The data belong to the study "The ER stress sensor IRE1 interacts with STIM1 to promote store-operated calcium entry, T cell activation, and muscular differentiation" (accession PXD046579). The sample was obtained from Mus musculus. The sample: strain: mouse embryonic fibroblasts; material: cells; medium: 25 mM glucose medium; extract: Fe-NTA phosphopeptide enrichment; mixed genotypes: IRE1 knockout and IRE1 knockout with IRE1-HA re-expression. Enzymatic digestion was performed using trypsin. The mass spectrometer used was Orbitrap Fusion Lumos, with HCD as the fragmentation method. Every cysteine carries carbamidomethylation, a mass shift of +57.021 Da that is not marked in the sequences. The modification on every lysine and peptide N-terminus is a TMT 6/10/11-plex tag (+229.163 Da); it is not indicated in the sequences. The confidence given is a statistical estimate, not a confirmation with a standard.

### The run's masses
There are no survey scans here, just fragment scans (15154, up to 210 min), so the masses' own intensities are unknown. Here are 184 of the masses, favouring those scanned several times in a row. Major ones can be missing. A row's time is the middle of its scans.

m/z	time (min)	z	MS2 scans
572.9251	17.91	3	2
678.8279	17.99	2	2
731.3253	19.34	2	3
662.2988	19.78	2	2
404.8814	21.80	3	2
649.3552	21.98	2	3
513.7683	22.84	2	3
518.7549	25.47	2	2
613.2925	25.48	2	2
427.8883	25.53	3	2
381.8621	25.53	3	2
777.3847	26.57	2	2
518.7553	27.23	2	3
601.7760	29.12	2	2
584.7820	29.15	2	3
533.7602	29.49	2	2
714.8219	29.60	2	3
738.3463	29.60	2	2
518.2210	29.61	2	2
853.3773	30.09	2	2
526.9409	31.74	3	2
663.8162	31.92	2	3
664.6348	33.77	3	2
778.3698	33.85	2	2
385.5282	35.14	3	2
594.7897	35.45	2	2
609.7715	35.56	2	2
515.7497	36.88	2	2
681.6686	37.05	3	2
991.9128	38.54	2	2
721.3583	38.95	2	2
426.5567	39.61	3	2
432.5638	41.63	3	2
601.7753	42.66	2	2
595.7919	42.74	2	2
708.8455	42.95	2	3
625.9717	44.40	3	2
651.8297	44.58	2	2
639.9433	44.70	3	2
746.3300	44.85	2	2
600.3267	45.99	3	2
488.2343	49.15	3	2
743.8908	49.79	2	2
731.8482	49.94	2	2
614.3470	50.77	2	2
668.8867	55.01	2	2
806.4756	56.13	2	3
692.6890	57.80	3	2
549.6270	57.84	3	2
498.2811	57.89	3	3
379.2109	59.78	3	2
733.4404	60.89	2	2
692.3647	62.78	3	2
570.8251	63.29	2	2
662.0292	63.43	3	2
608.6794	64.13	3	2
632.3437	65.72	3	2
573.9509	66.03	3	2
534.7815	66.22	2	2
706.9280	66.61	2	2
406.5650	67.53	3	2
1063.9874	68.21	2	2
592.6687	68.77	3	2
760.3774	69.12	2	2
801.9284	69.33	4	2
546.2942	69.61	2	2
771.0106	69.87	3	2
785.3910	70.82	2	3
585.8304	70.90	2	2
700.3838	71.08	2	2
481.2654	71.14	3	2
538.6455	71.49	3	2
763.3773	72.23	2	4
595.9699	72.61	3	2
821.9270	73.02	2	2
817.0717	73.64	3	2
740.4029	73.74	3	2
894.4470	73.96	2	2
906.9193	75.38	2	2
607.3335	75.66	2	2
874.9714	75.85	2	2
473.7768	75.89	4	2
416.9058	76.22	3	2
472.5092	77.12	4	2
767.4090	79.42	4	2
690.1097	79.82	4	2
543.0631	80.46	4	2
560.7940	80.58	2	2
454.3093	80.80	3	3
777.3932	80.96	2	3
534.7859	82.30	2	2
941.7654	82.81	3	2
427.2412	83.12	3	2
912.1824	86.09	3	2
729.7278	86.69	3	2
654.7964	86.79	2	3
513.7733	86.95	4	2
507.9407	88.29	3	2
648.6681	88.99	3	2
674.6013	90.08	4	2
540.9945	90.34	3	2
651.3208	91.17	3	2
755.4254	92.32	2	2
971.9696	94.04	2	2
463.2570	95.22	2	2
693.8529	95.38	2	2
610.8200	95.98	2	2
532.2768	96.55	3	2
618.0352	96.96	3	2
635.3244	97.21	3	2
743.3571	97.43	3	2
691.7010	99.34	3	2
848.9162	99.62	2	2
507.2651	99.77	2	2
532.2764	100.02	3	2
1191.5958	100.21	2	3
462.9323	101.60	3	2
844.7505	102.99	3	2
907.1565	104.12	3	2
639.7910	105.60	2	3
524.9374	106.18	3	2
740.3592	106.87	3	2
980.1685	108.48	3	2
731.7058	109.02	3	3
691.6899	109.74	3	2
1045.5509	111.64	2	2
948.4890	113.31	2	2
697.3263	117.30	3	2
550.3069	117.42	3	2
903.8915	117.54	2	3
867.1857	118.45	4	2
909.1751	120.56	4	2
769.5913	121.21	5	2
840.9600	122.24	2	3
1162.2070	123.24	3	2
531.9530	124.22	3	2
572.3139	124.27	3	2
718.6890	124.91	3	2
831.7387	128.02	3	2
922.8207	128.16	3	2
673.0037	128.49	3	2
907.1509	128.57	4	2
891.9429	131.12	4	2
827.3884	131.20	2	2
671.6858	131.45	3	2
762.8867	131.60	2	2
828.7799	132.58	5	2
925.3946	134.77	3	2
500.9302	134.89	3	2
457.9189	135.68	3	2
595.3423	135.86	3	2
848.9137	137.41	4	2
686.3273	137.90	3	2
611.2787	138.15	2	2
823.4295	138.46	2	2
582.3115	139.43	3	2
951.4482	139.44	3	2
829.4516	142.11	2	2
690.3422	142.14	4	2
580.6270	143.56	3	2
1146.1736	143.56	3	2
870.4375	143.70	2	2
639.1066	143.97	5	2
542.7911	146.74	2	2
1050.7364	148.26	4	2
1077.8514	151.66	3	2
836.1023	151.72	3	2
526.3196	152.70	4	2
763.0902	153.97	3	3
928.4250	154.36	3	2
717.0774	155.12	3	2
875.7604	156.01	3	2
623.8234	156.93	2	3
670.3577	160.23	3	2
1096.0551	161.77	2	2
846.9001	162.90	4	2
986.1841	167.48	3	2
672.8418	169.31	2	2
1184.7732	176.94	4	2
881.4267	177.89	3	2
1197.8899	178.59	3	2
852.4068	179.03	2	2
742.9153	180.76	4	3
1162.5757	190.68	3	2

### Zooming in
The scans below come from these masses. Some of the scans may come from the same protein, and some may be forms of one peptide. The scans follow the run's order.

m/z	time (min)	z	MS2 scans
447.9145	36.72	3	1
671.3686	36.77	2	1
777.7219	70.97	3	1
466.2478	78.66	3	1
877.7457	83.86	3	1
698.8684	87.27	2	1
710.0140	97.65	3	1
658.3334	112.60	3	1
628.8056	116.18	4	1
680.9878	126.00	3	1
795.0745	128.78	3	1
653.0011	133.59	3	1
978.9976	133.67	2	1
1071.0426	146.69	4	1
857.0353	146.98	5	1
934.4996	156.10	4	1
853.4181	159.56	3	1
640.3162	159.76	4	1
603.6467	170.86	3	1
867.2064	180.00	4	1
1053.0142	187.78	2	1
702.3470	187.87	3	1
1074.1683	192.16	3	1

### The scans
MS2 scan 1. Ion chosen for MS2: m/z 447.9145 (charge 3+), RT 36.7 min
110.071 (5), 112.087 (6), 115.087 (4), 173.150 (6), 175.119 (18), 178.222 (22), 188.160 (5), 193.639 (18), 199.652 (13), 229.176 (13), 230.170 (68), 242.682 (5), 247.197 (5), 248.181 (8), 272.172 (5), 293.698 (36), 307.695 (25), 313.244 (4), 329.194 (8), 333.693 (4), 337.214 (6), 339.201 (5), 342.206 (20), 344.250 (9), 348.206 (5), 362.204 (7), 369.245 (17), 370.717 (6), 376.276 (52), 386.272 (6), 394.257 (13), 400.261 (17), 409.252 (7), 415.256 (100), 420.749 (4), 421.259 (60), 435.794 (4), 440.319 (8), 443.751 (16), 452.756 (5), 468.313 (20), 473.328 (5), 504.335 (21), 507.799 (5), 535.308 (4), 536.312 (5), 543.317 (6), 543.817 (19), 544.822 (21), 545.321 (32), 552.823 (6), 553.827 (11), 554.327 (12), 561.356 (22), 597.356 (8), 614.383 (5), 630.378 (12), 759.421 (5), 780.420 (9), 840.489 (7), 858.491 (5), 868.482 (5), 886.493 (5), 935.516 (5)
Sequence: RVES[+79.9663]GGAK
Confidence in the match: 99%
Other possibilities: none
Protein: Protein CASC3 (Casc3, Q8K3W3)
Matched peaks: y1+ at 376.276, y3+ at 504.335, y4+ at 561.356, b1+ at 386.272, b1++ at 193.639, b3+ at 614.383, b3++ at 307.695, y5-H3PO4+ at 630.378, y6-H3PO4+ at 759.421, y7-H3PO4+ at 858.491, b2-NH3+ at 468.313, b3-NH3+ at 597.356, b4-H3PO4++ at 342.206, b5-H3PO4++ at 370.717, b7-H3PO4+ at 868.482, p-H3PO4+++ at 415.256, imm R-NH3 at 112.087, tag ion at 230.170

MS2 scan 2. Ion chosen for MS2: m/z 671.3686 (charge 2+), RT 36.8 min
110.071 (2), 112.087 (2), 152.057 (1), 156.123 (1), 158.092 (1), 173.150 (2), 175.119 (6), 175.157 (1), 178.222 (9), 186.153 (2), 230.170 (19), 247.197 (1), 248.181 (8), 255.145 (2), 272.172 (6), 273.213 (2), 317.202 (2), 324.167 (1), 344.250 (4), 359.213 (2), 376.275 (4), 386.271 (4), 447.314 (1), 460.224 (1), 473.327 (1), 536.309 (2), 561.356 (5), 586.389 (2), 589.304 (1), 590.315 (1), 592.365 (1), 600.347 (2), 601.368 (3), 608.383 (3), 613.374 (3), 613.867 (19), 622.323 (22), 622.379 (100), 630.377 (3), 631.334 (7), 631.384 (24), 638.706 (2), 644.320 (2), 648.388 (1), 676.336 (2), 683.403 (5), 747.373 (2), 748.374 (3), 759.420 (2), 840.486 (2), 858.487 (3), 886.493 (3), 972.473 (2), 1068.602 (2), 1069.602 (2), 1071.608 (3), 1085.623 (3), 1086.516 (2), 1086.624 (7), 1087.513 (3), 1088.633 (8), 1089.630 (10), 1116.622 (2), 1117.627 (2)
The same neutral mass as scan 1, in a different charge state and at about the same time. Shared peaks include scan 1's b1+, y1+ and y4+.
Sequence: RVES[+79.9663]GGAK
Confidence in the match: 99%
Other possibilities: none
Protein: Protein CASC3 (Casc3, Q8K3W3)
Matched peaks: y1+ at 376.275, y2+ at 447.314, y4+ at 561.356, b1+ at 386.271, y5-H3PO4+ at 630.377, y6-H3PO4+ at 759.420, y7-H3PO4+ at 858.487, b4-H3PO4+ at 683.403, a3+ at 586.389, p-H3PO4++ at 622.379, imm R-NH3 at 112.087, tag ion at 230.170

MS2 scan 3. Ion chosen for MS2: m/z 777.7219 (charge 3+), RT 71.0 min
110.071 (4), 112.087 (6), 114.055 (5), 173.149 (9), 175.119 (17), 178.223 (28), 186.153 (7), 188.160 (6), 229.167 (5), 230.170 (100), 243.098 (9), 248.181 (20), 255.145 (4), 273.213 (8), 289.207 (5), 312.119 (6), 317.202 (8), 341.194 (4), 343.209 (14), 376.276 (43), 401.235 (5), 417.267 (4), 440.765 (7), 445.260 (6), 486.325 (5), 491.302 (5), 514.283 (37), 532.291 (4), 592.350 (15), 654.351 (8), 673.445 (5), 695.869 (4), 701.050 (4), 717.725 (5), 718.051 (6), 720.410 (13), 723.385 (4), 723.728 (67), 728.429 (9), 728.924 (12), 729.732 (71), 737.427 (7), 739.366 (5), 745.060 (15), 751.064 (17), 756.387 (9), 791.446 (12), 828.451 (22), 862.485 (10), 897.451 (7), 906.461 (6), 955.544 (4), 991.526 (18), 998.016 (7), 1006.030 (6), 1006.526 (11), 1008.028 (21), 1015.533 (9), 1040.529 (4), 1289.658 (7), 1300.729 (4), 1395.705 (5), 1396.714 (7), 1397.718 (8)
Sequence: SQS[+79.9663]PLRGGM[+15.9949]TEAAQTDK
Confidence in the match: 90%
Other possibilities: SQSPLRGGM[+15.9949]T[+79.9663]EAAQTDK 10%
Protein: BAG family molecular chaperone regulator 3 (Bag3, Q9JLV1)
Matched peaks (top candidate): y1+ at 376.276, y2+ at 491.302, y3+ at 592.350, y4+ at 720.410, y5+ at 791.446, y6+ at 862.485, y7+ at 991.526, b1+ at 317.202, b2+ at 445.260, y11-CH4SO+ at 1289.658, b3-H3PO4+ at 514.283, b6-H3PO4++ at 440.765, a1+ at 289.207, a2+ at 417.267, p-H3PO4+++ at 745.060, p-CH4SO+++ at 756.387, imm R-NH3 at 112.087, tag ion at 230.170

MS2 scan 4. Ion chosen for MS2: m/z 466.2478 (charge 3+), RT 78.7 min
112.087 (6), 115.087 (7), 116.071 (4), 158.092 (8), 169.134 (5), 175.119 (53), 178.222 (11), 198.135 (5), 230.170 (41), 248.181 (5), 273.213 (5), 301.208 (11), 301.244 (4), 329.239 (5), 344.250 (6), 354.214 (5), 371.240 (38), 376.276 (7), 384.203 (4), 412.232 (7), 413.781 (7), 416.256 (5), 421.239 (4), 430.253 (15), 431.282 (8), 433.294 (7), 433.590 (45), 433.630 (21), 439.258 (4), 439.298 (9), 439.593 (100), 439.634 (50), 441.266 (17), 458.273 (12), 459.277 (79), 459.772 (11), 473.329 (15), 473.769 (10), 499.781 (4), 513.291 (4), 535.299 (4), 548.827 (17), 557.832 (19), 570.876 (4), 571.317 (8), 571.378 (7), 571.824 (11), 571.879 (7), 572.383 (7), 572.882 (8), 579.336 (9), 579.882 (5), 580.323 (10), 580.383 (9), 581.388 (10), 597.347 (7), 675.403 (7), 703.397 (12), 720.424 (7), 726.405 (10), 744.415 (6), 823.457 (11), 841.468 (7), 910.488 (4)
Sequence: AAS[+79.9663]PFRSPVR
Confidence in the match: 90%
Other possibilities: AASPFRS[+79.9663]PVR 5%
Protein: BAG family molecular chaperone regulator 3 (Bag3, Q9JLV1)
Matched peaks (top candidate): y1+ at 175.119, y3+ at 371.240, y4+ at 458.273, b1+ at 301.208, y1-NH3+ at 158.092, y3-NH3+ at 354.214, y5-NH3+ at 597.347, y6-NH3+ at 744.415, y7-NH3+ at 841.468, y7-NH3++ at 421.239, y9-H3PO4++ at 499.781, b3-H3PO4+ at 441.266, b8-H3PO4++ at 513.291, a1+ at 273.213, a2+ at 344.250, p-H3PO4+++ at 433.590, imm R-NH3 at 112.087, tag ion at 230.170

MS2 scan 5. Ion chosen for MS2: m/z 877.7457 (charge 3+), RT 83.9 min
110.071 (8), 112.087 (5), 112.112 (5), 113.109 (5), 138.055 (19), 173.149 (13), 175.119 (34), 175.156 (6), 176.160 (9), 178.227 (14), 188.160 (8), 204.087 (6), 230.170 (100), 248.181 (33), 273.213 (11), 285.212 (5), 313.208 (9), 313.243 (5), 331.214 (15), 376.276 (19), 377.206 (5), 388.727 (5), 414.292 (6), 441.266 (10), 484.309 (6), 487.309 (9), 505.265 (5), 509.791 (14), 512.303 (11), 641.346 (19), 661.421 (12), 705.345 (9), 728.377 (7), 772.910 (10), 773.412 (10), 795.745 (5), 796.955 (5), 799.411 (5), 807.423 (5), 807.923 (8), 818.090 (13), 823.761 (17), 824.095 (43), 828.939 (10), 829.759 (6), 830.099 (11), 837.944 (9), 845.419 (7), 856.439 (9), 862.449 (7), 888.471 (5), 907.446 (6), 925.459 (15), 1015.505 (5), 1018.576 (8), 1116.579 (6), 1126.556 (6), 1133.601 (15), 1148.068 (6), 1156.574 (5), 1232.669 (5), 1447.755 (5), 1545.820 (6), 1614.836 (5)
Sequence: M[+15.9949]QAESQS[+79.9663]PTNVDLEDKER
Confidence in the match: 75%
Other possibilities: M[+15.9949]QAES[+79.9663]QSPTNVDLEDKER 10%
Protein: 182 kDa tankyrase-1-binding protein (Tnks1bp1, P58871)
Matched peaks (top candidate): y1+ at 175.119, y3+ at 661.421, y3++ at 331.214, y4++ at 388.727, y6+ at 1018.576, y6++ at 509.791, y7+ at 1133.601, y8+ at 1232.669, y10+ at 1447.755, y11++ at 772.910, b1+ at 377.206, b2+ at 505.265, b4+ at 705.345, y5-NH3+ at 888.471, y7-NH3+ at 1116.579, y12-H3PO4++ at 807.423, b2-CH4SO+ at 441.266, b3-CH4SO+ at 512.303, b4-CH4SO+ at 641.346, b5-CH4SO+ at 728.377, b6-CH4SO+ at 856.439, imm R-NH3 at 112.087, tag ion at 230.170, y11++ isotope at 773.412, y12-H3PO4++ isotope at 807.923

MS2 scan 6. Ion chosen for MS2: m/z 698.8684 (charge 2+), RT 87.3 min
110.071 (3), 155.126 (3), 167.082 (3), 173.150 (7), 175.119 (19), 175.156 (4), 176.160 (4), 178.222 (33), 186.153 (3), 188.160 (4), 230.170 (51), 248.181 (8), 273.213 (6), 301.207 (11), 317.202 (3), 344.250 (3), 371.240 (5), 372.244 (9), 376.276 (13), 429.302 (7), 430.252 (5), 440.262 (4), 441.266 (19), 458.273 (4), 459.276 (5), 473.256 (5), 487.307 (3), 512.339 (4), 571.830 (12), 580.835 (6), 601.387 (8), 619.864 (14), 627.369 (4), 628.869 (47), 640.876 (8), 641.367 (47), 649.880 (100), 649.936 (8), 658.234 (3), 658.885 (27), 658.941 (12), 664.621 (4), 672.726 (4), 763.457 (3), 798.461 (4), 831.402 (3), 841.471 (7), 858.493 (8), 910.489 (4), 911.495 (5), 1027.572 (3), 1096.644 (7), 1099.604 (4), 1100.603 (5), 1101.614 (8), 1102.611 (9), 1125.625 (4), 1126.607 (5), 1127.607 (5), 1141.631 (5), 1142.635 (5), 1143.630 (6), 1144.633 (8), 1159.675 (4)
Same neutral mass as scan 4, at another charge, but 9 min later. Recurring here: that scan's b1+, y1+, y3+ and y4+.
Sequence: AAS[+79.9663]PFRSPVR
Confidence in the match: 95%
Other possibilities: none
Protein: BAG family molecular chaperone regulator 3 (Bag3, Q9JLV1)
Matched peaks: y1+ at 175.119, y3+ at 371.240, y4+ at 458.273, y7+ at 858.493, b1+ at 301.207, b2+ at 372.244, y4-H2O+ at 440.262, y7-NH3+ at 841.471, b3-H3PO4+ at 441.266, a1+ at 273.213, a2+ at 344.250, p-H3PO4++ at 649.880, tag ion at 230.170

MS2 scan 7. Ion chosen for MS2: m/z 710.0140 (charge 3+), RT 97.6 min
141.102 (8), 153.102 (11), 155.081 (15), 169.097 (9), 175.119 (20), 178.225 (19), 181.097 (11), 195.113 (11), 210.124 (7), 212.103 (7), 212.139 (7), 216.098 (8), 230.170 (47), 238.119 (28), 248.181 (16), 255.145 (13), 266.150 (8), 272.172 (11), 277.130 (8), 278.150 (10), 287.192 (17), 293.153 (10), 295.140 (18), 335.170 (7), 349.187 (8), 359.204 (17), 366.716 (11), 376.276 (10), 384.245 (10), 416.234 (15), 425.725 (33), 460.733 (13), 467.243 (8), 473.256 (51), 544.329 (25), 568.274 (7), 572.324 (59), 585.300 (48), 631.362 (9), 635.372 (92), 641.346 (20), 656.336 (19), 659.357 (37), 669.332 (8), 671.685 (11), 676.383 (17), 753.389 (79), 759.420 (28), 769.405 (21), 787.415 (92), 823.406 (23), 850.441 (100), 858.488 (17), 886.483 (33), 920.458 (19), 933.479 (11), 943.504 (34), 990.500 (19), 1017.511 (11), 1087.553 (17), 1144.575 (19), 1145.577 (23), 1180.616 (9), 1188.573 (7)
Sequence: GEGVSQVGPGT[+79.9663]PPAPESPR
Confidence in the match: 99%
Other possibilities: none
Protein: 182 kDa tankyrase-1-binding protein (Tnks1bp1, P58871)
Matched peaks: y1+ at 175.119, y2+ at 272.172, y3+ at 359.204, y5+ at 585.300, y5++ at 293.153, y6+ at 656.336, y7+ at 753.389, y8+ at 850.441, y8++ at 425.725, b1+ at 287.192, b2+ at 416.234, b3+ at 473.256, b4+ at 572.324, b5+ at 659.357, b6+ at 787.415, b7+ at 886.483, b8+ at 943.504, y2-NH3+ at 255.145, y5-NH3+ at 568.274, y9-H3PO4+ at 933.479, y9-H3PO4++ at 467.243, y10-H3PO4+ at 990.500, y11-H3PO4+ at 1087.553, y12-H3PO4+ at 1144.575, b5-H2O+ at 641.346, b6-H2O+ at 769.405, b11-H3PO4+ at 1180.616, a4+ at 544.329, a5+ at 631.362, a6+ at 759.420, a7+ at 858.488, int PA-CO at 141.102, int GP at 155.081, int PA at 169.097, int PP at 195.113, int GPG at 212.103, int SQ at 216.098, int PPA at 266.150, tag ion at 230.170, y12-H3PO4+ isotope at 1145.577

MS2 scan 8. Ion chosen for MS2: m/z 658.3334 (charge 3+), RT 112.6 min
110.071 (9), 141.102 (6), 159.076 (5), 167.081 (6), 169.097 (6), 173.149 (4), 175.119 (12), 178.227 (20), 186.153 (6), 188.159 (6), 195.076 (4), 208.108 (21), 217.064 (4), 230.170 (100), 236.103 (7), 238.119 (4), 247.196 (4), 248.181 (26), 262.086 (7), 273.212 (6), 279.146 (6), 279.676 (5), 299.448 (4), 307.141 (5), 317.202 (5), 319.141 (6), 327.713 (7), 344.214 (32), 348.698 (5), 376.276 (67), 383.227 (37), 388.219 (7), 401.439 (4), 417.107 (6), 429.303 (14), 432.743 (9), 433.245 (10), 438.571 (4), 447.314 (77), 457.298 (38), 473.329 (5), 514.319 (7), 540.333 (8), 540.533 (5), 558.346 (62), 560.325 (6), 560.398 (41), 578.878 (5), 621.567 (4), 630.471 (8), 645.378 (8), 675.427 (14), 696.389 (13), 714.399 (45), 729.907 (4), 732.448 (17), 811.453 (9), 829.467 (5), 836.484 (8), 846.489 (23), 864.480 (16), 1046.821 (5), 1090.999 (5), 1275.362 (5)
Sequence: NLTSS[+79.9663]PAM[+15.9949]NGDLAK
Confidence in the match: 98%
Other possibilities: none
Protein: 182 kDa tankyrase-1-binding protein (Tnks1bp1, P58871)
Matched peaks: y1+ at 376.276, y2+ at 447.314, y3+ at 560.398, y4+ at 675.427, y5+ at 732.448, y6+ at 846.489, b1+ at 344.214, b2+ at 457.298, b3+ at 558.346, b4+ at 645.378, y6-NH3+ at 829.467, b3-H2O+ at 540.333, b5-H3PO4+ at 714.399, b6-H3PO4+ at 811.453, a2+ at 429.303, int PA-CO at 141.102, int PA at 169.097, int M[+15.9949]N at 262.086, tag ion at 230.170

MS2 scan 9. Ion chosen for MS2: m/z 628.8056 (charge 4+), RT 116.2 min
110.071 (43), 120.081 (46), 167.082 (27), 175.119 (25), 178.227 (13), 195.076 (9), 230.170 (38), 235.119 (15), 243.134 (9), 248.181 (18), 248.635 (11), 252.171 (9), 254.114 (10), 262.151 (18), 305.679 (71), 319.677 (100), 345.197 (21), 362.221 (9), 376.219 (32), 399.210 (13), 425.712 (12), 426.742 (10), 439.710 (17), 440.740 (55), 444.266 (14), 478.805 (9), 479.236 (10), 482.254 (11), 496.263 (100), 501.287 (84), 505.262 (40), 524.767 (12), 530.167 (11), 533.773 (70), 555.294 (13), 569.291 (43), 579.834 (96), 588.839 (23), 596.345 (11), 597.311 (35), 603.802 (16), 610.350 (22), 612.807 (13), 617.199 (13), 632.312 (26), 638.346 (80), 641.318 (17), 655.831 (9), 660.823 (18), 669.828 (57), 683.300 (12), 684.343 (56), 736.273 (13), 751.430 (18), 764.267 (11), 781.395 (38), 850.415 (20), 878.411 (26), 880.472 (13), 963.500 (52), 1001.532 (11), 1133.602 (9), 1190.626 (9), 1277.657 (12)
Sequence: DVGHLEEGASGGLLS[+79.9663]PSTPHSR
Confidence in the match: 99%
Other possibilities: none
Protein: 182 kDa tankyrase-1-binding protein (Tnks1bp1, P58871)
Matched peaks: y1+ at 175.119, y2+ at 262.151, y3+ at 399.210, y4+ at 496.263, y4++ at 248.635, y5+ at 597.311, y6+ at 684.343, y7+ at 781.395, b1+ at 345.197, b2+ at 444.266, b3+ at 501.287, b4+ at 638.346, b4++ at 319.677, b5+ at 751.430, b5++ at 376.219, b6+ at 880.472, b6++ at 440.740, b7++ at 505.262, b8++ at 533.773, b9++ at 569.291, b10++ at 612.807, b11++ at 641.318, b12++ at 669.828, y4-NH3+ at 479.236, y8-H3PO4+ at 850.415, y8-H3PO4++ at 425.712, y9-H3PO4+ at 963.500, y9-H3PO4++ at 482.254, y11-H3PO4+ at 1133.602, y12-H3PO4+ at 1190.626, y13-H3PO4+ at 1277.657, b8-H2O++ at 524.767, b10-H2O++ at 603.802, b11-H2O++ at 632.312, b12-H2O++ at 660.823, a4+ at 610.350, int PH at 235.119, int LE at 243.134, imm H at 110.071, tag ion at 230.170

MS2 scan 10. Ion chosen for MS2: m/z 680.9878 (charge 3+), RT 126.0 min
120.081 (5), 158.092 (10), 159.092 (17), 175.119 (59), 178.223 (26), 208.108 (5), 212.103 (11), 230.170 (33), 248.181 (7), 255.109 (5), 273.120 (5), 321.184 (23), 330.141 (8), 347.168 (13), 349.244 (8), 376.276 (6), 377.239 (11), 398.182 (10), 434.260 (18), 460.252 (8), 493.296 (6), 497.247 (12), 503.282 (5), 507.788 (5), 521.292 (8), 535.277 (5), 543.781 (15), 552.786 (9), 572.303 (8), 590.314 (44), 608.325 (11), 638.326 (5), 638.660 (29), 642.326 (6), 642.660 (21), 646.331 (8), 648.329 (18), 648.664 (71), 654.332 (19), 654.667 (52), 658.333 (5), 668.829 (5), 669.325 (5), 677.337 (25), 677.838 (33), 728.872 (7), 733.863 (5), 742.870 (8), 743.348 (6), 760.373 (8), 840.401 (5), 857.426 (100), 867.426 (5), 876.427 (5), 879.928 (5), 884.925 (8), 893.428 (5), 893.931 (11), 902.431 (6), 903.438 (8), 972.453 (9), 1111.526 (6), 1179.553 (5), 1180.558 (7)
Sequence: FGSS[+79.9663]PQRDPNWIGDR
Confidence in the match: 98%
Other possibilities: none
Protein: Protein CASC3 (Casc3, Q8K3W3)
Matched peaks: y1+ at 175.119, y3+ at 347.168, y4+ at 460.252, y5+ at 646.331, y6+ at 760.373, y7+ at 857.426, y8+ at 972.453, y11++ at 677.337, b1+ at 377.239, b2+ at 434.260, b3+ at 521.292, y1-NH3+ at 158.092, y2-NH3+ at 273.120, y3-NH3+ at 330.141, y6-NH3+ at 743.348, y7-NH3+ at 840.401, y9-NH3+ at 1111.526, y11-NH3++ at 668.829, b3-H2O+ at 503.282, b4-H3PO4+ at 590.314, b8-H3PO4++ at 543.781, a1+ at 349.244, a3+ at 493.296, p-H3PO4+++ at 648.329, int PN at 212.103, int PNW at 398.182, int PQRD at 497.247, imm F at 120.081, imm W at 159.092, tag ion at 230.170, y11-NH3++ isotope at 669.325, y11++ isotope at 677.838

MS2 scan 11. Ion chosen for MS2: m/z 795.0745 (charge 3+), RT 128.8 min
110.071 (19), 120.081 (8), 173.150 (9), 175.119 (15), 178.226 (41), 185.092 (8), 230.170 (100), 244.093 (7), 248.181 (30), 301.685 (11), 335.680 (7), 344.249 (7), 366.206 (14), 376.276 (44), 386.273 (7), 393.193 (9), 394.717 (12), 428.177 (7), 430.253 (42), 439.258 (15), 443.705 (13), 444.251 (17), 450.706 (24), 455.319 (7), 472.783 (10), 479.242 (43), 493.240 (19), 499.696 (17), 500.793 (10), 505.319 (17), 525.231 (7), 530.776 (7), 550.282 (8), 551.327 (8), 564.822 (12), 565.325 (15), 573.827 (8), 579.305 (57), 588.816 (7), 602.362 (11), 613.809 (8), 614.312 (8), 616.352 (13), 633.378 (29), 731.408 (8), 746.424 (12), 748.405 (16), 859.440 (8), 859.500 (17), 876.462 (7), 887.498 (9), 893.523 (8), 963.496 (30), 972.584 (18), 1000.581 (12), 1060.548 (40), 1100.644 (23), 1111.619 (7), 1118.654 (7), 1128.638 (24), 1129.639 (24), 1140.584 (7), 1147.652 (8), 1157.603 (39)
Sequence: RFS[+79.9663]EGVLQPPSQDQEK
Confidence in the match: 99%
Other possibilities: none
Protein: 182 kDa tankyrase-1-binding protein (Tnks1bp1, P58871)
Matched peaks: y1+ at 376.276, y2+ at 505.319, y3+ at 633.378, y4+ at 748.405, y5+ at 876.462, y6+ at 963.496, y7+ at 1060.548, y7++ at 530.776, y8+ at 1157.603, y8++ at 579.305, b1+ at 386.273, b5++ at 443.705, b6++ at 493.240, b8++ at 613.809, y3-NH3+ at 616.352, y5-NH3+ at 859.440, y8-NH3+ at 1140.584, b3-H3PO4+ at 602.362, b3-H3PO4++ at 301.685, b4-H3PO4+ at 731.408, b4-H3PO4++ at 366.206, b5-H3PO4++ at 394.717, b6-H3PO4+ at 887.498, b6-H3PO4++ at 444.251, b7-H3PO4+ at 1000.581, b7-H3PO4++ at 500.793, b8-H3PO4+ at 1128.638, b8-H3PO4++ at 564.822, int PS at 185.092, int QD at 244.093, int PSQD at 428.177, int PPSQD at 525.231, imm F at 120.081, tag ion at 230.170, b8-H3PO4++ isotope at 565.325, b8++ isotope at 614.312, b8-H3PO4+ isotope at 1129.639

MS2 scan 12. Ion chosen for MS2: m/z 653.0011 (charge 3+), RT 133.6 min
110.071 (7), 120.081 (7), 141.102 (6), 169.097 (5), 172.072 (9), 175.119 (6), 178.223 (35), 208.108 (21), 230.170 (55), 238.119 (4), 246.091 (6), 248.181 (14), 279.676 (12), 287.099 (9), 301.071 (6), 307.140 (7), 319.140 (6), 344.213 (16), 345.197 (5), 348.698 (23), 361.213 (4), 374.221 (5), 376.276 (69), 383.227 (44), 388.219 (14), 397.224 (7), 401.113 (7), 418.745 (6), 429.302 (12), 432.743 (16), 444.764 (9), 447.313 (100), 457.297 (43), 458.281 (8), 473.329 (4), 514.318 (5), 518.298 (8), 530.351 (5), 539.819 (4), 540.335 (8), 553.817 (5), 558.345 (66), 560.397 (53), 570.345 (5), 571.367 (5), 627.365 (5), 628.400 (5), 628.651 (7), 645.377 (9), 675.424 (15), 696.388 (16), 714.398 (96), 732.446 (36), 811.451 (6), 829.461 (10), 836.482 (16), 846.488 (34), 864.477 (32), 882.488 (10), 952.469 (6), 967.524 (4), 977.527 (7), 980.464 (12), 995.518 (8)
Relative to scan 8, the neutral mass is about 16.00 Da lighter. The peaks in common include that scan's b3+, b4+, y1+, y2+, y3+, y4+, y5+ and y6+.
Sequence: NLTSS[+79.9663]PAMNGDLAK
Confidence in the match: 98%
Other possibilities: none
Protein: 182 kDa tankyrase-1-binding protein (Tnks1bp1, P58871)
Matched peaks: y1+ at 376.276, y2+ at 447.313, y3+ at 560.397, y4+ at 675.424, y5+ at 732.446, y6+ at 846.488, y7+ at 977.527, b1+ at 344.213, b2+ at 457.297, b3+ at 558.345, b4+ at 645.377, b7+ at 980.464, y6-NH3+ at 829.461, b3-H2O+ at 540.335, b4-H2O+ at 627.365, b5-H3PO4+ at 714.398, b6-H3PO4+ at 811.451, b7-H3PO4+ at 882.488, a2+ at 429.302, a3+ at 530.351, a7+ at 952.469, int PA-CO at 141.102, int PA at 169.097, int NG at 172.072, int MN at 246.091, int NGD at 287.099, tag ion at 230.170

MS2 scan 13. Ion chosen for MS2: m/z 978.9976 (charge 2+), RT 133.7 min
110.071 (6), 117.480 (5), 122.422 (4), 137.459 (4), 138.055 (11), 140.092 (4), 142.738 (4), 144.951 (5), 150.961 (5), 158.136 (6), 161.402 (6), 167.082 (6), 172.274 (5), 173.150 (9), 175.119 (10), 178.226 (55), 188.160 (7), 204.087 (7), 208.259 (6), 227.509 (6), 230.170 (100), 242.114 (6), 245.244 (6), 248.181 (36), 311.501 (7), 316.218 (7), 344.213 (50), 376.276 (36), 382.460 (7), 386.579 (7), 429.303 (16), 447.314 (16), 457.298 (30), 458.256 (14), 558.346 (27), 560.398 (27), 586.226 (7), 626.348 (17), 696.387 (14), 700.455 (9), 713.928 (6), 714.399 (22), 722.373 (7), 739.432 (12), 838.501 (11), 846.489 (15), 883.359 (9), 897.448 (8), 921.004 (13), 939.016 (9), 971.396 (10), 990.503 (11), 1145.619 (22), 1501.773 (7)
Same neutral mass as scan 12, in a different charge state and at about the same time. The peaks in common include that scan's b1+, b2+, b3+, y1+, y2+, y3+ and y6+.
Sequence: NLTSS[+79.9663]PAMNGDLAK
Confidence in the match: 75%
Other possibilities: NLTS[+79.9663]SPAMNGDLAK 25%
Protein: 182 kDa tankyrase-1-binding protein (Tnks1bp1, P58871)
Matched peaks (top candidate): y1+ at 376.276, y2+ at 447.314, y3+ at 560.398, y6+ at 846.489, y9+ at 1145.619, b1+ at 344.213, b2+ at 457.298, b3+ at 558.346, b5-H3PO4+ at 714.399, a1+ at 316.218, a2+ at 429.303, int PAMNGD at 586.226, tag ion at 230.170

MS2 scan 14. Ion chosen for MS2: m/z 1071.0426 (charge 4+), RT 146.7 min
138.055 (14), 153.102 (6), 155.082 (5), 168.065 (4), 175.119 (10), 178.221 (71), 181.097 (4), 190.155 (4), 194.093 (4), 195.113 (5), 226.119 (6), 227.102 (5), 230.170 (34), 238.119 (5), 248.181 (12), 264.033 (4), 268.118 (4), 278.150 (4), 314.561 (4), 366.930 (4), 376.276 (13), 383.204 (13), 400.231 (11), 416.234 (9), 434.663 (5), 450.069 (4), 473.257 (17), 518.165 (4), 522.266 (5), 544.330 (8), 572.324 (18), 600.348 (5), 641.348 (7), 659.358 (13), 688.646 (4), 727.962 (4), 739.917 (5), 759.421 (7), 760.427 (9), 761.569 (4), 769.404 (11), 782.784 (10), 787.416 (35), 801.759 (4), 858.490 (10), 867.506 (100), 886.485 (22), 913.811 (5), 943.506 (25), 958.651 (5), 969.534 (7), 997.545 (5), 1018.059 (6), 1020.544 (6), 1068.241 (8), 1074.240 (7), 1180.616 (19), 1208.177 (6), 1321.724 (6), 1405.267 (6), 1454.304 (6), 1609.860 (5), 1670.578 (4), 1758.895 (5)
Sequence: GEGVSQVGPGT[+79.9663]PPAPES[+79.9663]PRKPISGVQGNDPGISLPQR
Confidence in the match: 40%
Other possibilities: GEGVSQVGPGT[+79.9663]PPAPESPRKPIS[+79.9663]GVQGNDPGISLPQR 25%; GEGVSQVGPGTPPAPES[+79.9663]PRKPIS[+79.9663]GVQGNDPGISLPQR 20%
Protein: 182 kDa tankyrase-1-binding protein (Tnks1bp1, P58871)
Matched peaks (top candidate): y1+ at 175.119, y3+ at 400.231, y5+ at 600.348, y8+ at 867.506, b2+ at 416.234, b3+ at 473.257, b4+ at 572.324, b5+ at 659.358, b6+ at 787.416, b7+ at 886.485, b8+ at 943.506, y3-NH3+ at 383.204, b5-H2O+ at 641.348, b6-H2O+ at 769.404, b11-H3PO4+ at 1180.616, a4+ at 544.330, a6+ at 759.421, a7+ at 858.490, int GP at 155.082, int PP at 195.113, int PQ at 226.119, int PE at 227.102, tag ion at 230.170

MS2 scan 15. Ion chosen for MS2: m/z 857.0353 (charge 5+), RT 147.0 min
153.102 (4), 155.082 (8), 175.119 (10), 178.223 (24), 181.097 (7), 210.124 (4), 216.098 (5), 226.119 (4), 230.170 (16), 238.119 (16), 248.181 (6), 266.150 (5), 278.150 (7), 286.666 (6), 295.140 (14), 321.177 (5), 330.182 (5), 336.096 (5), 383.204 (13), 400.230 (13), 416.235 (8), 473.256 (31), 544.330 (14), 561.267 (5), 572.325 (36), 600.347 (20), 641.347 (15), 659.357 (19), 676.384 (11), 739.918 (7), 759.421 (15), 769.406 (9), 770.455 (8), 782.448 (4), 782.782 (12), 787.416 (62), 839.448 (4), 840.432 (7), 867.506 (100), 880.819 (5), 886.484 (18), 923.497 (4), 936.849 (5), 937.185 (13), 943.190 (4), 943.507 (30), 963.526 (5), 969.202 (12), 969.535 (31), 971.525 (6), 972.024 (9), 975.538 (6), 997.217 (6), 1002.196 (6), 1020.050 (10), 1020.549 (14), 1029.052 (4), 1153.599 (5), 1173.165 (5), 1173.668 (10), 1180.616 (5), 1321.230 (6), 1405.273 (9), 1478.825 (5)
Relative to scan 7, this peptide measures about 2153.12 Da heavier. Shared peaks include that scan's b2+, b3+, b4+, b5+, b6+, b7+, b8+ and y1+.
Sequence: GEGVSQVGPGT[+79.9663]PPAPES[+79.9663]PRKPISGVQGNDPGISLPQR
Confidence in the match: 80%
Other possibilities: GEGVSQVGPGT[+79.9663]PPAPESPRKPIS[+79.9663]GVQGNDPGISLPQR 5%
Protein: 182 kDa tankyrase-1-binding protein (Tnks1bp1, P58871)
Matched peaks (top candidate): y1+ at 175.119, y3+ at 400.230, y5+ at 600.347, y7+ at 770.455, y8+ at 867.506, y11+ at 1153.599, y20++ at 1173.165, y20+++ at 782.448, b2+ at 416.235, b3+ at 473.256, b4+ at 572.325, b5+ at 659.357, b6+ at 787.416, b7+ at 886.484, b8+ at 943.507, y3-NH3+ at 383.204, b5-H2O+ at 641.347, b6-H2O+ at 769.406, b11-H3PO4+ at 1180.616, a4+ at 544.330, a6+ at 759.421, int GP at 155.082, int SQ at 216.098, int PQ at 226.119, int PPA at 266.150, int PGT[+79.9663] at 336.096, tag ion at 230.170, y20+++ isotope at 782.782, y20++ isotope at 1173.668

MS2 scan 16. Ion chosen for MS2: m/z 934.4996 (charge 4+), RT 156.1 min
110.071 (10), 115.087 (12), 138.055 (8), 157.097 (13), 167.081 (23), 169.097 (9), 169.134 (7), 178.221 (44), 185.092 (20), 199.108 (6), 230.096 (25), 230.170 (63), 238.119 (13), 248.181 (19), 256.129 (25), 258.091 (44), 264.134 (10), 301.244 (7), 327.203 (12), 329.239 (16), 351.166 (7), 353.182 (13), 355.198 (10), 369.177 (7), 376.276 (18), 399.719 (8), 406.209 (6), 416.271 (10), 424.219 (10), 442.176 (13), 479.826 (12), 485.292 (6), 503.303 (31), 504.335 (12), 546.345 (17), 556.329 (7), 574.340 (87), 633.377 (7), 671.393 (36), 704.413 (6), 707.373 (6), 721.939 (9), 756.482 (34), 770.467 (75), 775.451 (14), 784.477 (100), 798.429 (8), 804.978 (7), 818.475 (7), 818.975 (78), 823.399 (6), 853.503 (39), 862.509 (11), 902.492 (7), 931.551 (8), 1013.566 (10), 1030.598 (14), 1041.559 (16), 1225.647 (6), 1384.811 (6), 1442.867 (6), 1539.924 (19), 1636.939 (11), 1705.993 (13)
Sequence: VSSAPIPCPSPSPAPSAVPS[+79.9663]PPKNVAAEQK
Confidence in the match: 99%
Other possibilities: none
Protein: BAG family molecular chaperone regulator 3 (Bag3, Q9JLV1)
Matched peaks: y1+ at 376.276, y2+ at 504.335, y3+ at 633.377, y4+ at 704.413, y5+ at 775.451, y9+ at 1442.867, y9++ at 721.939, y10+ at 1539.924, y10++ at 770.467, y12++ at 902.492, b1+ at 329.239, b2+ at 416.271, b3+ at 503.303, b4+ at 574.340, b5+ at 671.393, b6+ at 784.477, b8+ at 1041.559, b10+ at 1225.647, y11-H3PO4++ at 804.978, y12-H3PO4+ at 1705.993, y12-H3PO4++ at 853.503, y16-H3PO4++ at 1030.598, b3-H2O+ at 485.292, b4-H2O+ at 556.329, a1+ at 301.244, a4+ at 546.345, a6+ at 756.482, a8+ at 1013.566, int PS-CO at 157.097, int PS-H2O at 167.081, int AP at 169.097, int PS at 185.092, int PC-CO at 230.096, int SAP-H2O at 238.119, int SAP at 256.129, int PC at 258.091, int PSPA at 353.182, int PSAV at 355.198, int PSPS at 369.177, int PAPSA at 424.219, int PCPS at 442.176, tag ion at 230.170

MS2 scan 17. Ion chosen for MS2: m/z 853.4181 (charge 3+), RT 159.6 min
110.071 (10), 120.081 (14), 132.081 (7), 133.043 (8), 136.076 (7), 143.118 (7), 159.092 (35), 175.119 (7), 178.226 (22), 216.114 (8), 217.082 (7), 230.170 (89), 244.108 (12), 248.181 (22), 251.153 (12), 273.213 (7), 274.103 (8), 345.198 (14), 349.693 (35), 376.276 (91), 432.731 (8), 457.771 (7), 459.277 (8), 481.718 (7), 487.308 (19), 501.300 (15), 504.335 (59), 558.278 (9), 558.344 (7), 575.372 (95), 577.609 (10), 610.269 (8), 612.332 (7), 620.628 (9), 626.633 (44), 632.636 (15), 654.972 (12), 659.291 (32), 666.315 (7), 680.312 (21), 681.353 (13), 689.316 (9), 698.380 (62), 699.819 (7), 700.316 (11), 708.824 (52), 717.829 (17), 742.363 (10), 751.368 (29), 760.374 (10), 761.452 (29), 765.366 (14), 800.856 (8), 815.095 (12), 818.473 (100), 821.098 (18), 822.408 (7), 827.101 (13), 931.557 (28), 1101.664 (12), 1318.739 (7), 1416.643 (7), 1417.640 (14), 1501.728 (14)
Sequence: DRQS[+79.9663]PSTCSEGLLGWAQK
Confidence in the match: 98%
Other possibilities: none
Protein: 182 kDa tankyrase-1-binding protein (Tnks1bp1, P58871)
Matched peaks: y1+ at 376.276, y2+ at 504.335, y3+ at 575.372, y4+ at 761.452, y5+ at 818.473, y6+ at 931.557, y8+ at 1101.664, b1+ at 345.198, b2+ at 501.300, b2++ at 251.153, y2-NH3+ at 487.308, y3-NH3+ at 558.344, y6-NH3++ at 457.771, b3-NH3+ at 612.332, b4-H3PO4+ at 698.380, b4-H3PO4++ at 349.693, b6-H2O++ at 481.718, b10-H3PO4++ at 680.312, b11-H3PO4+ at 1416.643, b11-H3PO4++ at 708.824, b12-H3PO4++ at 765.366, int GW-CO at 216.114, int SE at 217.082, int GW at 244.108, int SEG at 274.103, imm C(cam) at 133.043, imm W at 159.092, tag ion at 230.170

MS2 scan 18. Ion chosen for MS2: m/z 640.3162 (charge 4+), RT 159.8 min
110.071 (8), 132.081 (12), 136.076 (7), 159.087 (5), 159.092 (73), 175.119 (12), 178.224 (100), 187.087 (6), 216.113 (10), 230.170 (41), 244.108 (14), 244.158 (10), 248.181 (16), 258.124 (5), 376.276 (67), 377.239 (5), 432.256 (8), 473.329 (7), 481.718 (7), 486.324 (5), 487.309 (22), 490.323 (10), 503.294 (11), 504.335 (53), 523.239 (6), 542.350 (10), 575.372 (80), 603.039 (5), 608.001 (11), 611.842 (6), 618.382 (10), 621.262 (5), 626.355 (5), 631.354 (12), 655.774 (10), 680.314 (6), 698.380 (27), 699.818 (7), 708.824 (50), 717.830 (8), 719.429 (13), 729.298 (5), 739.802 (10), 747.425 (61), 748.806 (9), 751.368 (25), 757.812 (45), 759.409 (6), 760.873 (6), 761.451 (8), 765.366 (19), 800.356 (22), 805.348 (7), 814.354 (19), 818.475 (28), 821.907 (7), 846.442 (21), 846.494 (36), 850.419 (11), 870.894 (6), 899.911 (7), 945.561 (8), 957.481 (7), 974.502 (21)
Same neutral mass as scan 17, at another charge and at about the same time. The peaks in common include that scan's y1+, y2+, y3+, y4+ and y5+.
Sequence: DRQS[+79.9663]PSTCSEGLLGWAQK
Confidence in the match: 70%
Other possibilities: DRQSPS[+79.9663]TCSEGLLGWAQK 15%; DRQSPST[+79.9663]CSEGLLGWAQK 10%
Protein: 182 kDa tankyrase-1-binding protein (Tnks1bp1, P58871)
Matched peaks (top candidate): y1+ at 376.276, y2+ at 504.335, y3+ at 575.372, y4+ at 761.451, y5+ at 818.475, b8++ at 621.262, b10++ at 729.298, b11++ at 757.812, b12++ at 814.354, b13++ at 870.894, y2-H2O+ at 486.324, y2-NH3+ at 487.309, y2-NH3++ at 244.158, b4-H3PO4+ at 698.380, b6-H2O++ at 481.718, b9-H2O++ at 655.774, b10-H3PO4++ at 680.314, b11-H3PO4++ at 708.824, b11-H2O++ at 748.806, b12-H3PO4++ at 765.366, b12-H2O++ at 805.348, b13-H3PO4++ at 821.907, b14-H3PO4++ at 850.419, int GW-CO at 216.113, int GW at 244.108, int WA at 258.124, imm W at 159.092, tag ion at 230.170

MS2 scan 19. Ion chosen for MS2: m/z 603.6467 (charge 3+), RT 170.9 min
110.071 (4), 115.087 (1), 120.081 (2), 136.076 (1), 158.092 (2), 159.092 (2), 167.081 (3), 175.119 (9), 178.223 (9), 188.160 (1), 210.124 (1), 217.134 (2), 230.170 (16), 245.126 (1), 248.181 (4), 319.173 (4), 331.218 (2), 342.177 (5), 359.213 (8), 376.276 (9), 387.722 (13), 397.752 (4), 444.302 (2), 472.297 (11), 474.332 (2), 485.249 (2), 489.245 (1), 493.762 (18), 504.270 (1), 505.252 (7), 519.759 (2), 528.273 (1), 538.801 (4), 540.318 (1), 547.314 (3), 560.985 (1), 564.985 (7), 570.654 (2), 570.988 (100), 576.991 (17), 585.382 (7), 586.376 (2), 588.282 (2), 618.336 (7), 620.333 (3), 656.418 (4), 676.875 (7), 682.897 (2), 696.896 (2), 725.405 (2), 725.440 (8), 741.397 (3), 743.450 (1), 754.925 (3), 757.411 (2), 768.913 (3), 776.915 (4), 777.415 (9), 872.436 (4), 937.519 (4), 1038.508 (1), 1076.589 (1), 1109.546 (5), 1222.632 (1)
Sequence: EILAS[+79.9663]PDRLWGSR
Confidence in the match: 99%
Other possibilities: none
Protein: 182 kDa tankyrase-1-binding protein (Tnks1bp1, P58871)
Matched peaks: y1+ at 175.119, y3+ at 319.173, y4+ at 505.252, y5+ at 618.336, y6++ at 387.722, y8++ at 493.762, b1+ at 359.213, b2+ at 472.297, b3+ at 585.382, b4+ at 656.418, y1-NH3+ at 158.092, y2-NH3+ at 245.126, y6-NH3+ at 757.411, y7-NH3+ at 872.436, y8-NH3++ at 485.249, y9-H3PO4++ at 528.273, y11-H3PO4++ at 620.333, y12-H3PO4++ at 676.875, b5-H3PO4+ at 725.440, b7-H3PO4+ at 937.519, b8-H3PO4++ at 547.314, b10-H3PO4++ at 696.896, b11-H3PO4++ at 725.405, a1+ at 331.218, a2+ at 444.302, p-H3PO4+++ at 570.988, imm W at 159.092, tag ion at 230.170

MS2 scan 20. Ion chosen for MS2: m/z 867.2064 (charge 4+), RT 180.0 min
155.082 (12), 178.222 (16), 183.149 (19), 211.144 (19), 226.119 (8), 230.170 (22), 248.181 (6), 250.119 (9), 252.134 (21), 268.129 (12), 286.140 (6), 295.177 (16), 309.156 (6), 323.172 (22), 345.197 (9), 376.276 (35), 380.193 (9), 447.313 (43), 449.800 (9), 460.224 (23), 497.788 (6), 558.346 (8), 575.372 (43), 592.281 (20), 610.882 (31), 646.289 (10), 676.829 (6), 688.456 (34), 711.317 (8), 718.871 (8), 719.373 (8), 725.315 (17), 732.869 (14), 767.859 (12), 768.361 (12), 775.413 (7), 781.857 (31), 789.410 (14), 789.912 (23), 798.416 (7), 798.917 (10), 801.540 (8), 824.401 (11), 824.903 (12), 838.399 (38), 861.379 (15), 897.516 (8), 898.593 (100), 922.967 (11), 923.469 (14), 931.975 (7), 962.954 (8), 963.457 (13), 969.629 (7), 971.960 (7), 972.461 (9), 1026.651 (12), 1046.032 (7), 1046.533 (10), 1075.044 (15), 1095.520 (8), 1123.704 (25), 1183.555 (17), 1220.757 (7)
Sequence: DDGESQPRS[+79.9663]PALLPSTVEGPPGAPLLQAK
Confidence in the match: 95%
Other possibilities: none
Protein: 182 kDa tankyrase-1-binding protein (Tnks1bp1, P58871)
Matched peaks: y1+ at 376.276, y2+ at 447.313, y3+ at 575.372, y4+ at 688.456, y5+ at 801.540, y6+ at 898.593, y6++ at 449.800, y7+ at 969.629, y8+ at 1026.651, y9+ at 1123.704, y10+ at 1220.757, y10++ at 610.882, b1+ at 345.197, b2+ at 460.224, b4+ at 646.289, b6+ at 861.379, b11++ at 725.315, b12++ at 781.857, b13++ at 838.399, y3-NH3+ at 558.346, b9-H3PO4+ at 1183.555, b9-H3PO4++ at 592.281, b12-H3PO4++ at 732.869, b13-H3PO4++ at 789.410, b16-H3PO4++ at 931.975, b16-H2O++ at 971.960, b16-NH3++ at 972.461, b18-H3PO4++ at 1046.032, int GP at 155.082, int LP-CO at 183.149, int LP at 211.144, int QP at 226.119, int GPP at 252.134, int PST-H2O at 268.129, int PST at 286.140, int GPPG at 309.156, int PPGA at 323.172, tag ion at 230.170, b13-H3PO4++ isotope at 789.912, b18-H3PO4++ isotope at 1046.533

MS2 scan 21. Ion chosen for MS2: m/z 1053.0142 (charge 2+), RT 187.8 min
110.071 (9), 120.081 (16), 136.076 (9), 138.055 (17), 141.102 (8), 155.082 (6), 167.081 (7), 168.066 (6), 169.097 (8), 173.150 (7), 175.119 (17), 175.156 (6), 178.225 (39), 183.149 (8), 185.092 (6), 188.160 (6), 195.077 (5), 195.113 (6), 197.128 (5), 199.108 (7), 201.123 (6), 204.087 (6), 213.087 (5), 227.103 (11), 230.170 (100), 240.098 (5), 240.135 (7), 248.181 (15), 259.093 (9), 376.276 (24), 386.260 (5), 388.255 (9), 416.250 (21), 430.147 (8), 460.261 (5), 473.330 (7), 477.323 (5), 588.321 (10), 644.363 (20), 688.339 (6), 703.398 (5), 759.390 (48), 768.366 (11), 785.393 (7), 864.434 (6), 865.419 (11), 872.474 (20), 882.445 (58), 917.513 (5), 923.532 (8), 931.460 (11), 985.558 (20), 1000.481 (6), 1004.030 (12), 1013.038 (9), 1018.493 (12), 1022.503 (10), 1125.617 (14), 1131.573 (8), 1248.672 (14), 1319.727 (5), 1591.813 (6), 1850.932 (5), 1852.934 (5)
Sequence: WLDDLLAS[+79.9663]PPPNSGSAR
Confidence in the match: 99%
Other possibilities: none
Protein: 182 kDa tankyrase-1-binding protein (Tnks1bp1, P58871)
Matched peaks: y1+ at 175.119, y7+ at 688.339, y8+ at 785.393, y9+ at 882.445, b1+ at 416.250, b3+ at 644.363, b4+ at 759.390, b5+ at 872.474, b6+ at 985.558, y8-NH3+ at 768.366, y9-H2O+ at 864.434, y9-NH3+ at 865.419, y11-H3PO4+ at 1022.503, y13-H3PO4+ at 1248.672, y16-H3PO4+ at 1591.813, b8-H3PO4+ at 1125.617, b10-H3PO4+ at 1319.727, a1+ at 388.255, p-H3PO4++ at 1004.030, tag ion at 230.170

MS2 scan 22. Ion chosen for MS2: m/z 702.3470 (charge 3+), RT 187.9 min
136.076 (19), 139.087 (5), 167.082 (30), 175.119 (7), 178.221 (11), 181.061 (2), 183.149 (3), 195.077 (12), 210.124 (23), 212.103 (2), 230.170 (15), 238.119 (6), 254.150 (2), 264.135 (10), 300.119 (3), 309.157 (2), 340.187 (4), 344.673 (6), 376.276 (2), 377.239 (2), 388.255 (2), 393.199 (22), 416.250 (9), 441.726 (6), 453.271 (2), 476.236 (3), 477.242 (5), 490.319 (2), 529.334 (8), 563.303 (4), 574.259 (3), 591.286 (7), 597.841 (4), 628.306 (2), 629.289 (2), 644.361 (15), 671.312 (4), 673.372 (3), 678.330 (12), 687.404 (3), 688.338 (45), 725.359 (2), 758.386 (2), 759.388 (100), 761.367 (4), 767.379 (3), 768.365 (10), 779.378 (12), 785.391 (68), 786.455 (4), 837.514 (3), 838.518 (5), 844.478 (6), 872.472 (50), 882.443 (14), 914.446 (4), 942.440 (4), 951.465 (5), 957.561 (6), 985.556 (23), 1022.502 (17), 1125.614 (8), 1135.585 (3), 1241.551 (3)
Same neutral mass as scan 21, in a different charge state and at about the same time. Recurring here: scan 21's b3+, b4+, b5+, b6+, y1+, y7+, y8+ and y9+.
Sequence: WLDDLLAS[+79.9663]PPPNSGSAR
Confidence in the match: 99%
Other possibilities: none
Protein: 182 kDa tankyrase-1-binding protein (Tnks1bp1, P58871)
Matched peaks: y1+ at 175.119, y5+ at 477.242, y6+ at 591.286, y7+ at 688.338, y7++ at 344.673, y8+ at 785.391, y8++ at 393.199, y9+ at 882.443, y9++ at 441.726, b1+ at 416.250, b2+ at 529.334, b3+ at 644.361, b4+ at 759.388, b5+ at 872.472, b6+ at 985.556, y6-NH3+ at 574.259, y7-NH3+ at 671.312, y8-H2O+ at 767.379, y8-NH3+ at 768.365, y10-H3PO4+ at 951.465, y10-H3PO4++ at 476.236, y11-H3PO4+ at 1022.502, y12-H3PO4+ at 1135.585, b8-H3PO4+ at 1125.614, a1+ at 388.255, a5+ at 844.478, a6+ at 957.561, int PN at 212.103, int PPN at 309.157, tag ion at 230.170

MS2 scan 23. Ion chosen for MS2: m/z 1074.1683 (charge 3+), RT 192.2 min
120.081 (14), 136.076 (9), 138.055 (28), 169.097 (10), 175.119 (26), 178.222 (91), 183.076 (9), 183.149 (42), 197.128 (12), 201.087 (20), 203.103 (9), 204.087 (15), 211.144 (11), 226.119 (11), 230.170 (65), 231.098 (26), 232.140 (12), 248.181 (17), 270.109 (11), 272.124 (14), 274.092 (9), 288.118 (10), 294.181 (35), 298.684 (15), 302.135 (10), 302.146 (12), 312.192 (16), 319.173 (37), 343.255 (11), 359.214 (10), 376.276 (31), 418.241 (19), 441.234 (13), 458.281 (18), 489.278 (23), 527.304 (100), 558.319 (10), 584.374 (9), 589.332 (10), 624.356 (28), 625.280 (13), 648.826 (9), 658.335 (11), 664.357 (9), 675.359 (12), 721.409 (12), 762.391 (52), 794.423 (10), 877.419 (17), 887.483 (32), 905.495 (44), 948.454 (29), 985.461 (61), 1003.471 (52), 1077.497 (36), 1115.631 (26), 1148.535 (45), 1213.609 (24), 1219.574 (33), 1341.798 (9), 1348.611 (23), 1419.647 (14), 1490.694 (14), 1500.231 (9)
Sequence: LDS[+79.9663]PPPSPITEASEAAEAAEADSWAVSGR
Confidence in the match: 99%
Other possibilities: none
Protein: 182 kDa tankyrase-1-binding protein (Tnks1bp1, P58871)
Matched peaks: y1+ at 175.119, y2+ at 232.140, y3+ at 319.173, y4+ at 418.241, y5+ at 489.278, y6+ at 675.359, y7+ at 762.391, y8+ at 877.419, y9+ at 948.454, y10+ at 1077.497, y11+ at 1148.535, y12+ at 1219.574, y13+ at 1348.611, y14+ at 1419.647, y15+ at 1490.694, b1+ at 343.255, b2+ at 458.281, b3+ at 625.280, b7+ at 1003.471, b9+ at 1213.609, y3-NH3+ at 302.146, y6-NH3+ at 658.335, b3-H3PO4+ at 527.304, b4-H3PO4+ at 624.356, b5-H3PO4+ at 721.409, b7-H3PO4+ at 905.495, b7-H2O+ at 985.461, b9-H3PO4+ at 1115.631, int EA-H2O at 183.076, int PI-CO at 183.149, int EA at 201.087, int TE-CO at 203.103, int PI at 211.144, int TE at 231.098, int EAS-H2O at 270.109, int EAA at 272.124, int EAS at 288.118, int PIT-H2O at 294.181, int TEA at 302.135, int PIT at 312.192, int PITE at 441.234, int PPPSPI at 589.332, tag ion at 230.170

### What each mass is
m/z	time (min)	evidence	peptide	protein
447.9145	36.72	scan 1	RVES[+79.9663]GGAK	Casc3
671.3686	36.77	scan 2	RVES[+79.9663]GGAK	Casc3
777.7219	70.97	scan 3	SQS[+79.9663]PLRGGM[+15.9949]TEAAQTDK (site uncertain)	Bag3
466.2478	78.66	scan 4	AAS[+79.9663]PFRSPVR (site uncertain)	Bag3
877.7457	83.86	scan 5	M[+15.9949]QAESQS[+79.9663]PTNVDLEDKER (site uncertain)	Tnks1bp1
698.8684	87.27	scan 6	AAS[+79.9663]PFRSPVR	Bag3
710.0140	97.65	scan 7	GEGVSQVGPGT[+79.9663]PPAPESPR	Tnks1bp1
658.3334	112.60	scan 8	NLTSS[+79.9663]PAM[+15.9949]NGDLAK	Tnks1bp1
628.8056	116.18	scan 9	DVGHLEEGASGGLLS[+79.9663]PSTPHSR	Tnks1bp1
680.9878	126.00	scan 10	FGSS[+79.9663]PQRDPNWIGDR	Casc3
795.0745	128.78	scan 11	RFS[+79.9663]EGVLQPPSQDQEK	Tnks1bp1
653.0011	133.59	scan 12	NLTSS[+79.9663]PAMNGDLAK	Tnks1bp1
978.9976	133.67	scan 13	NLTSS[+79.9663]PAMNGDLAK (site uncertain)	Tnks1bp1
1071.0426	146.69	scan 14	GEGVSQVGPGT[+79.9663]PPAPES[+79.9663]PRKPISGVQGNDPGISLPQR (site uncertain)	Tnks1bp1
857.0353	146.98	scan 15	GEGVSQVGPGT[+79.9663]PPAPES[+79.9663]PRKPISGVQGNDPGISLPQR (site uncertain)	Tnks1bp1
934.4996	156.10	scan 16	VSSAPIPCPSPSPAPSAVPS[+79.9663]PPKNVAAEQK	Bag3
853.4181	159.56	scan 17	DRQS[+79.9663]PSTCSEGLLGWAQK	Tnks1bp1
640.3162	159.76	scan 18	DRQS[+79.9663]PSTCSEGLLGWAQK (site uncertain)	Tnks1bp1
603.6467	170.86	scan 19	EILAS[+79.9663]PDRLWGSR	Tnks1bp1
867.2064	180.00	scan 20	DDGESQPRS[+79.9663]PALLPSTVEGPPGAPLLQAK	Tnks1bp1
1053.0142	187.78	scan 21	WLDDLLAS[+79.9663]PPPNSGSAR	Tnks1bp1
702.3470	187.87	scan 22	WLDDLLAS[+79.9663]PPPNSGSAR	Tnks1bp1
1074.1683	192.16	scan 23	LDS[+79.9663]PPPSPITEASEAAEAAEADSWAVSGR	Tnks1bp1

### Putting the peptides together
- Scans 1, 2 and 10: 2 peptides of Protein CASC3 (Casc3, Q8K3W3). These scans cover residues 62-69 and 260-274 of its 698 residues.
- Scans 3, 4, 6 and 16: 3 peptides of BAG family molecular chaperone regulator 3 (Bag3, Q9JLV1). These scans cover residues 136-152, 268-277 and 371-400 of its 577 residues.
- Scans 5, 7, 8, 9, 11, 12, 13, 14, 15, 17, 18, 19, 20, 21, 22 and 23: 11 peptides of 182 kDa tankyrase-1-binding protein (Tnks1bp1, P58871). These scans cover residues 174-186, 243-256, 427-442, 494-588, 685-701, 710-727, 1008-1029 and 1057-1074 of its 1720 residues.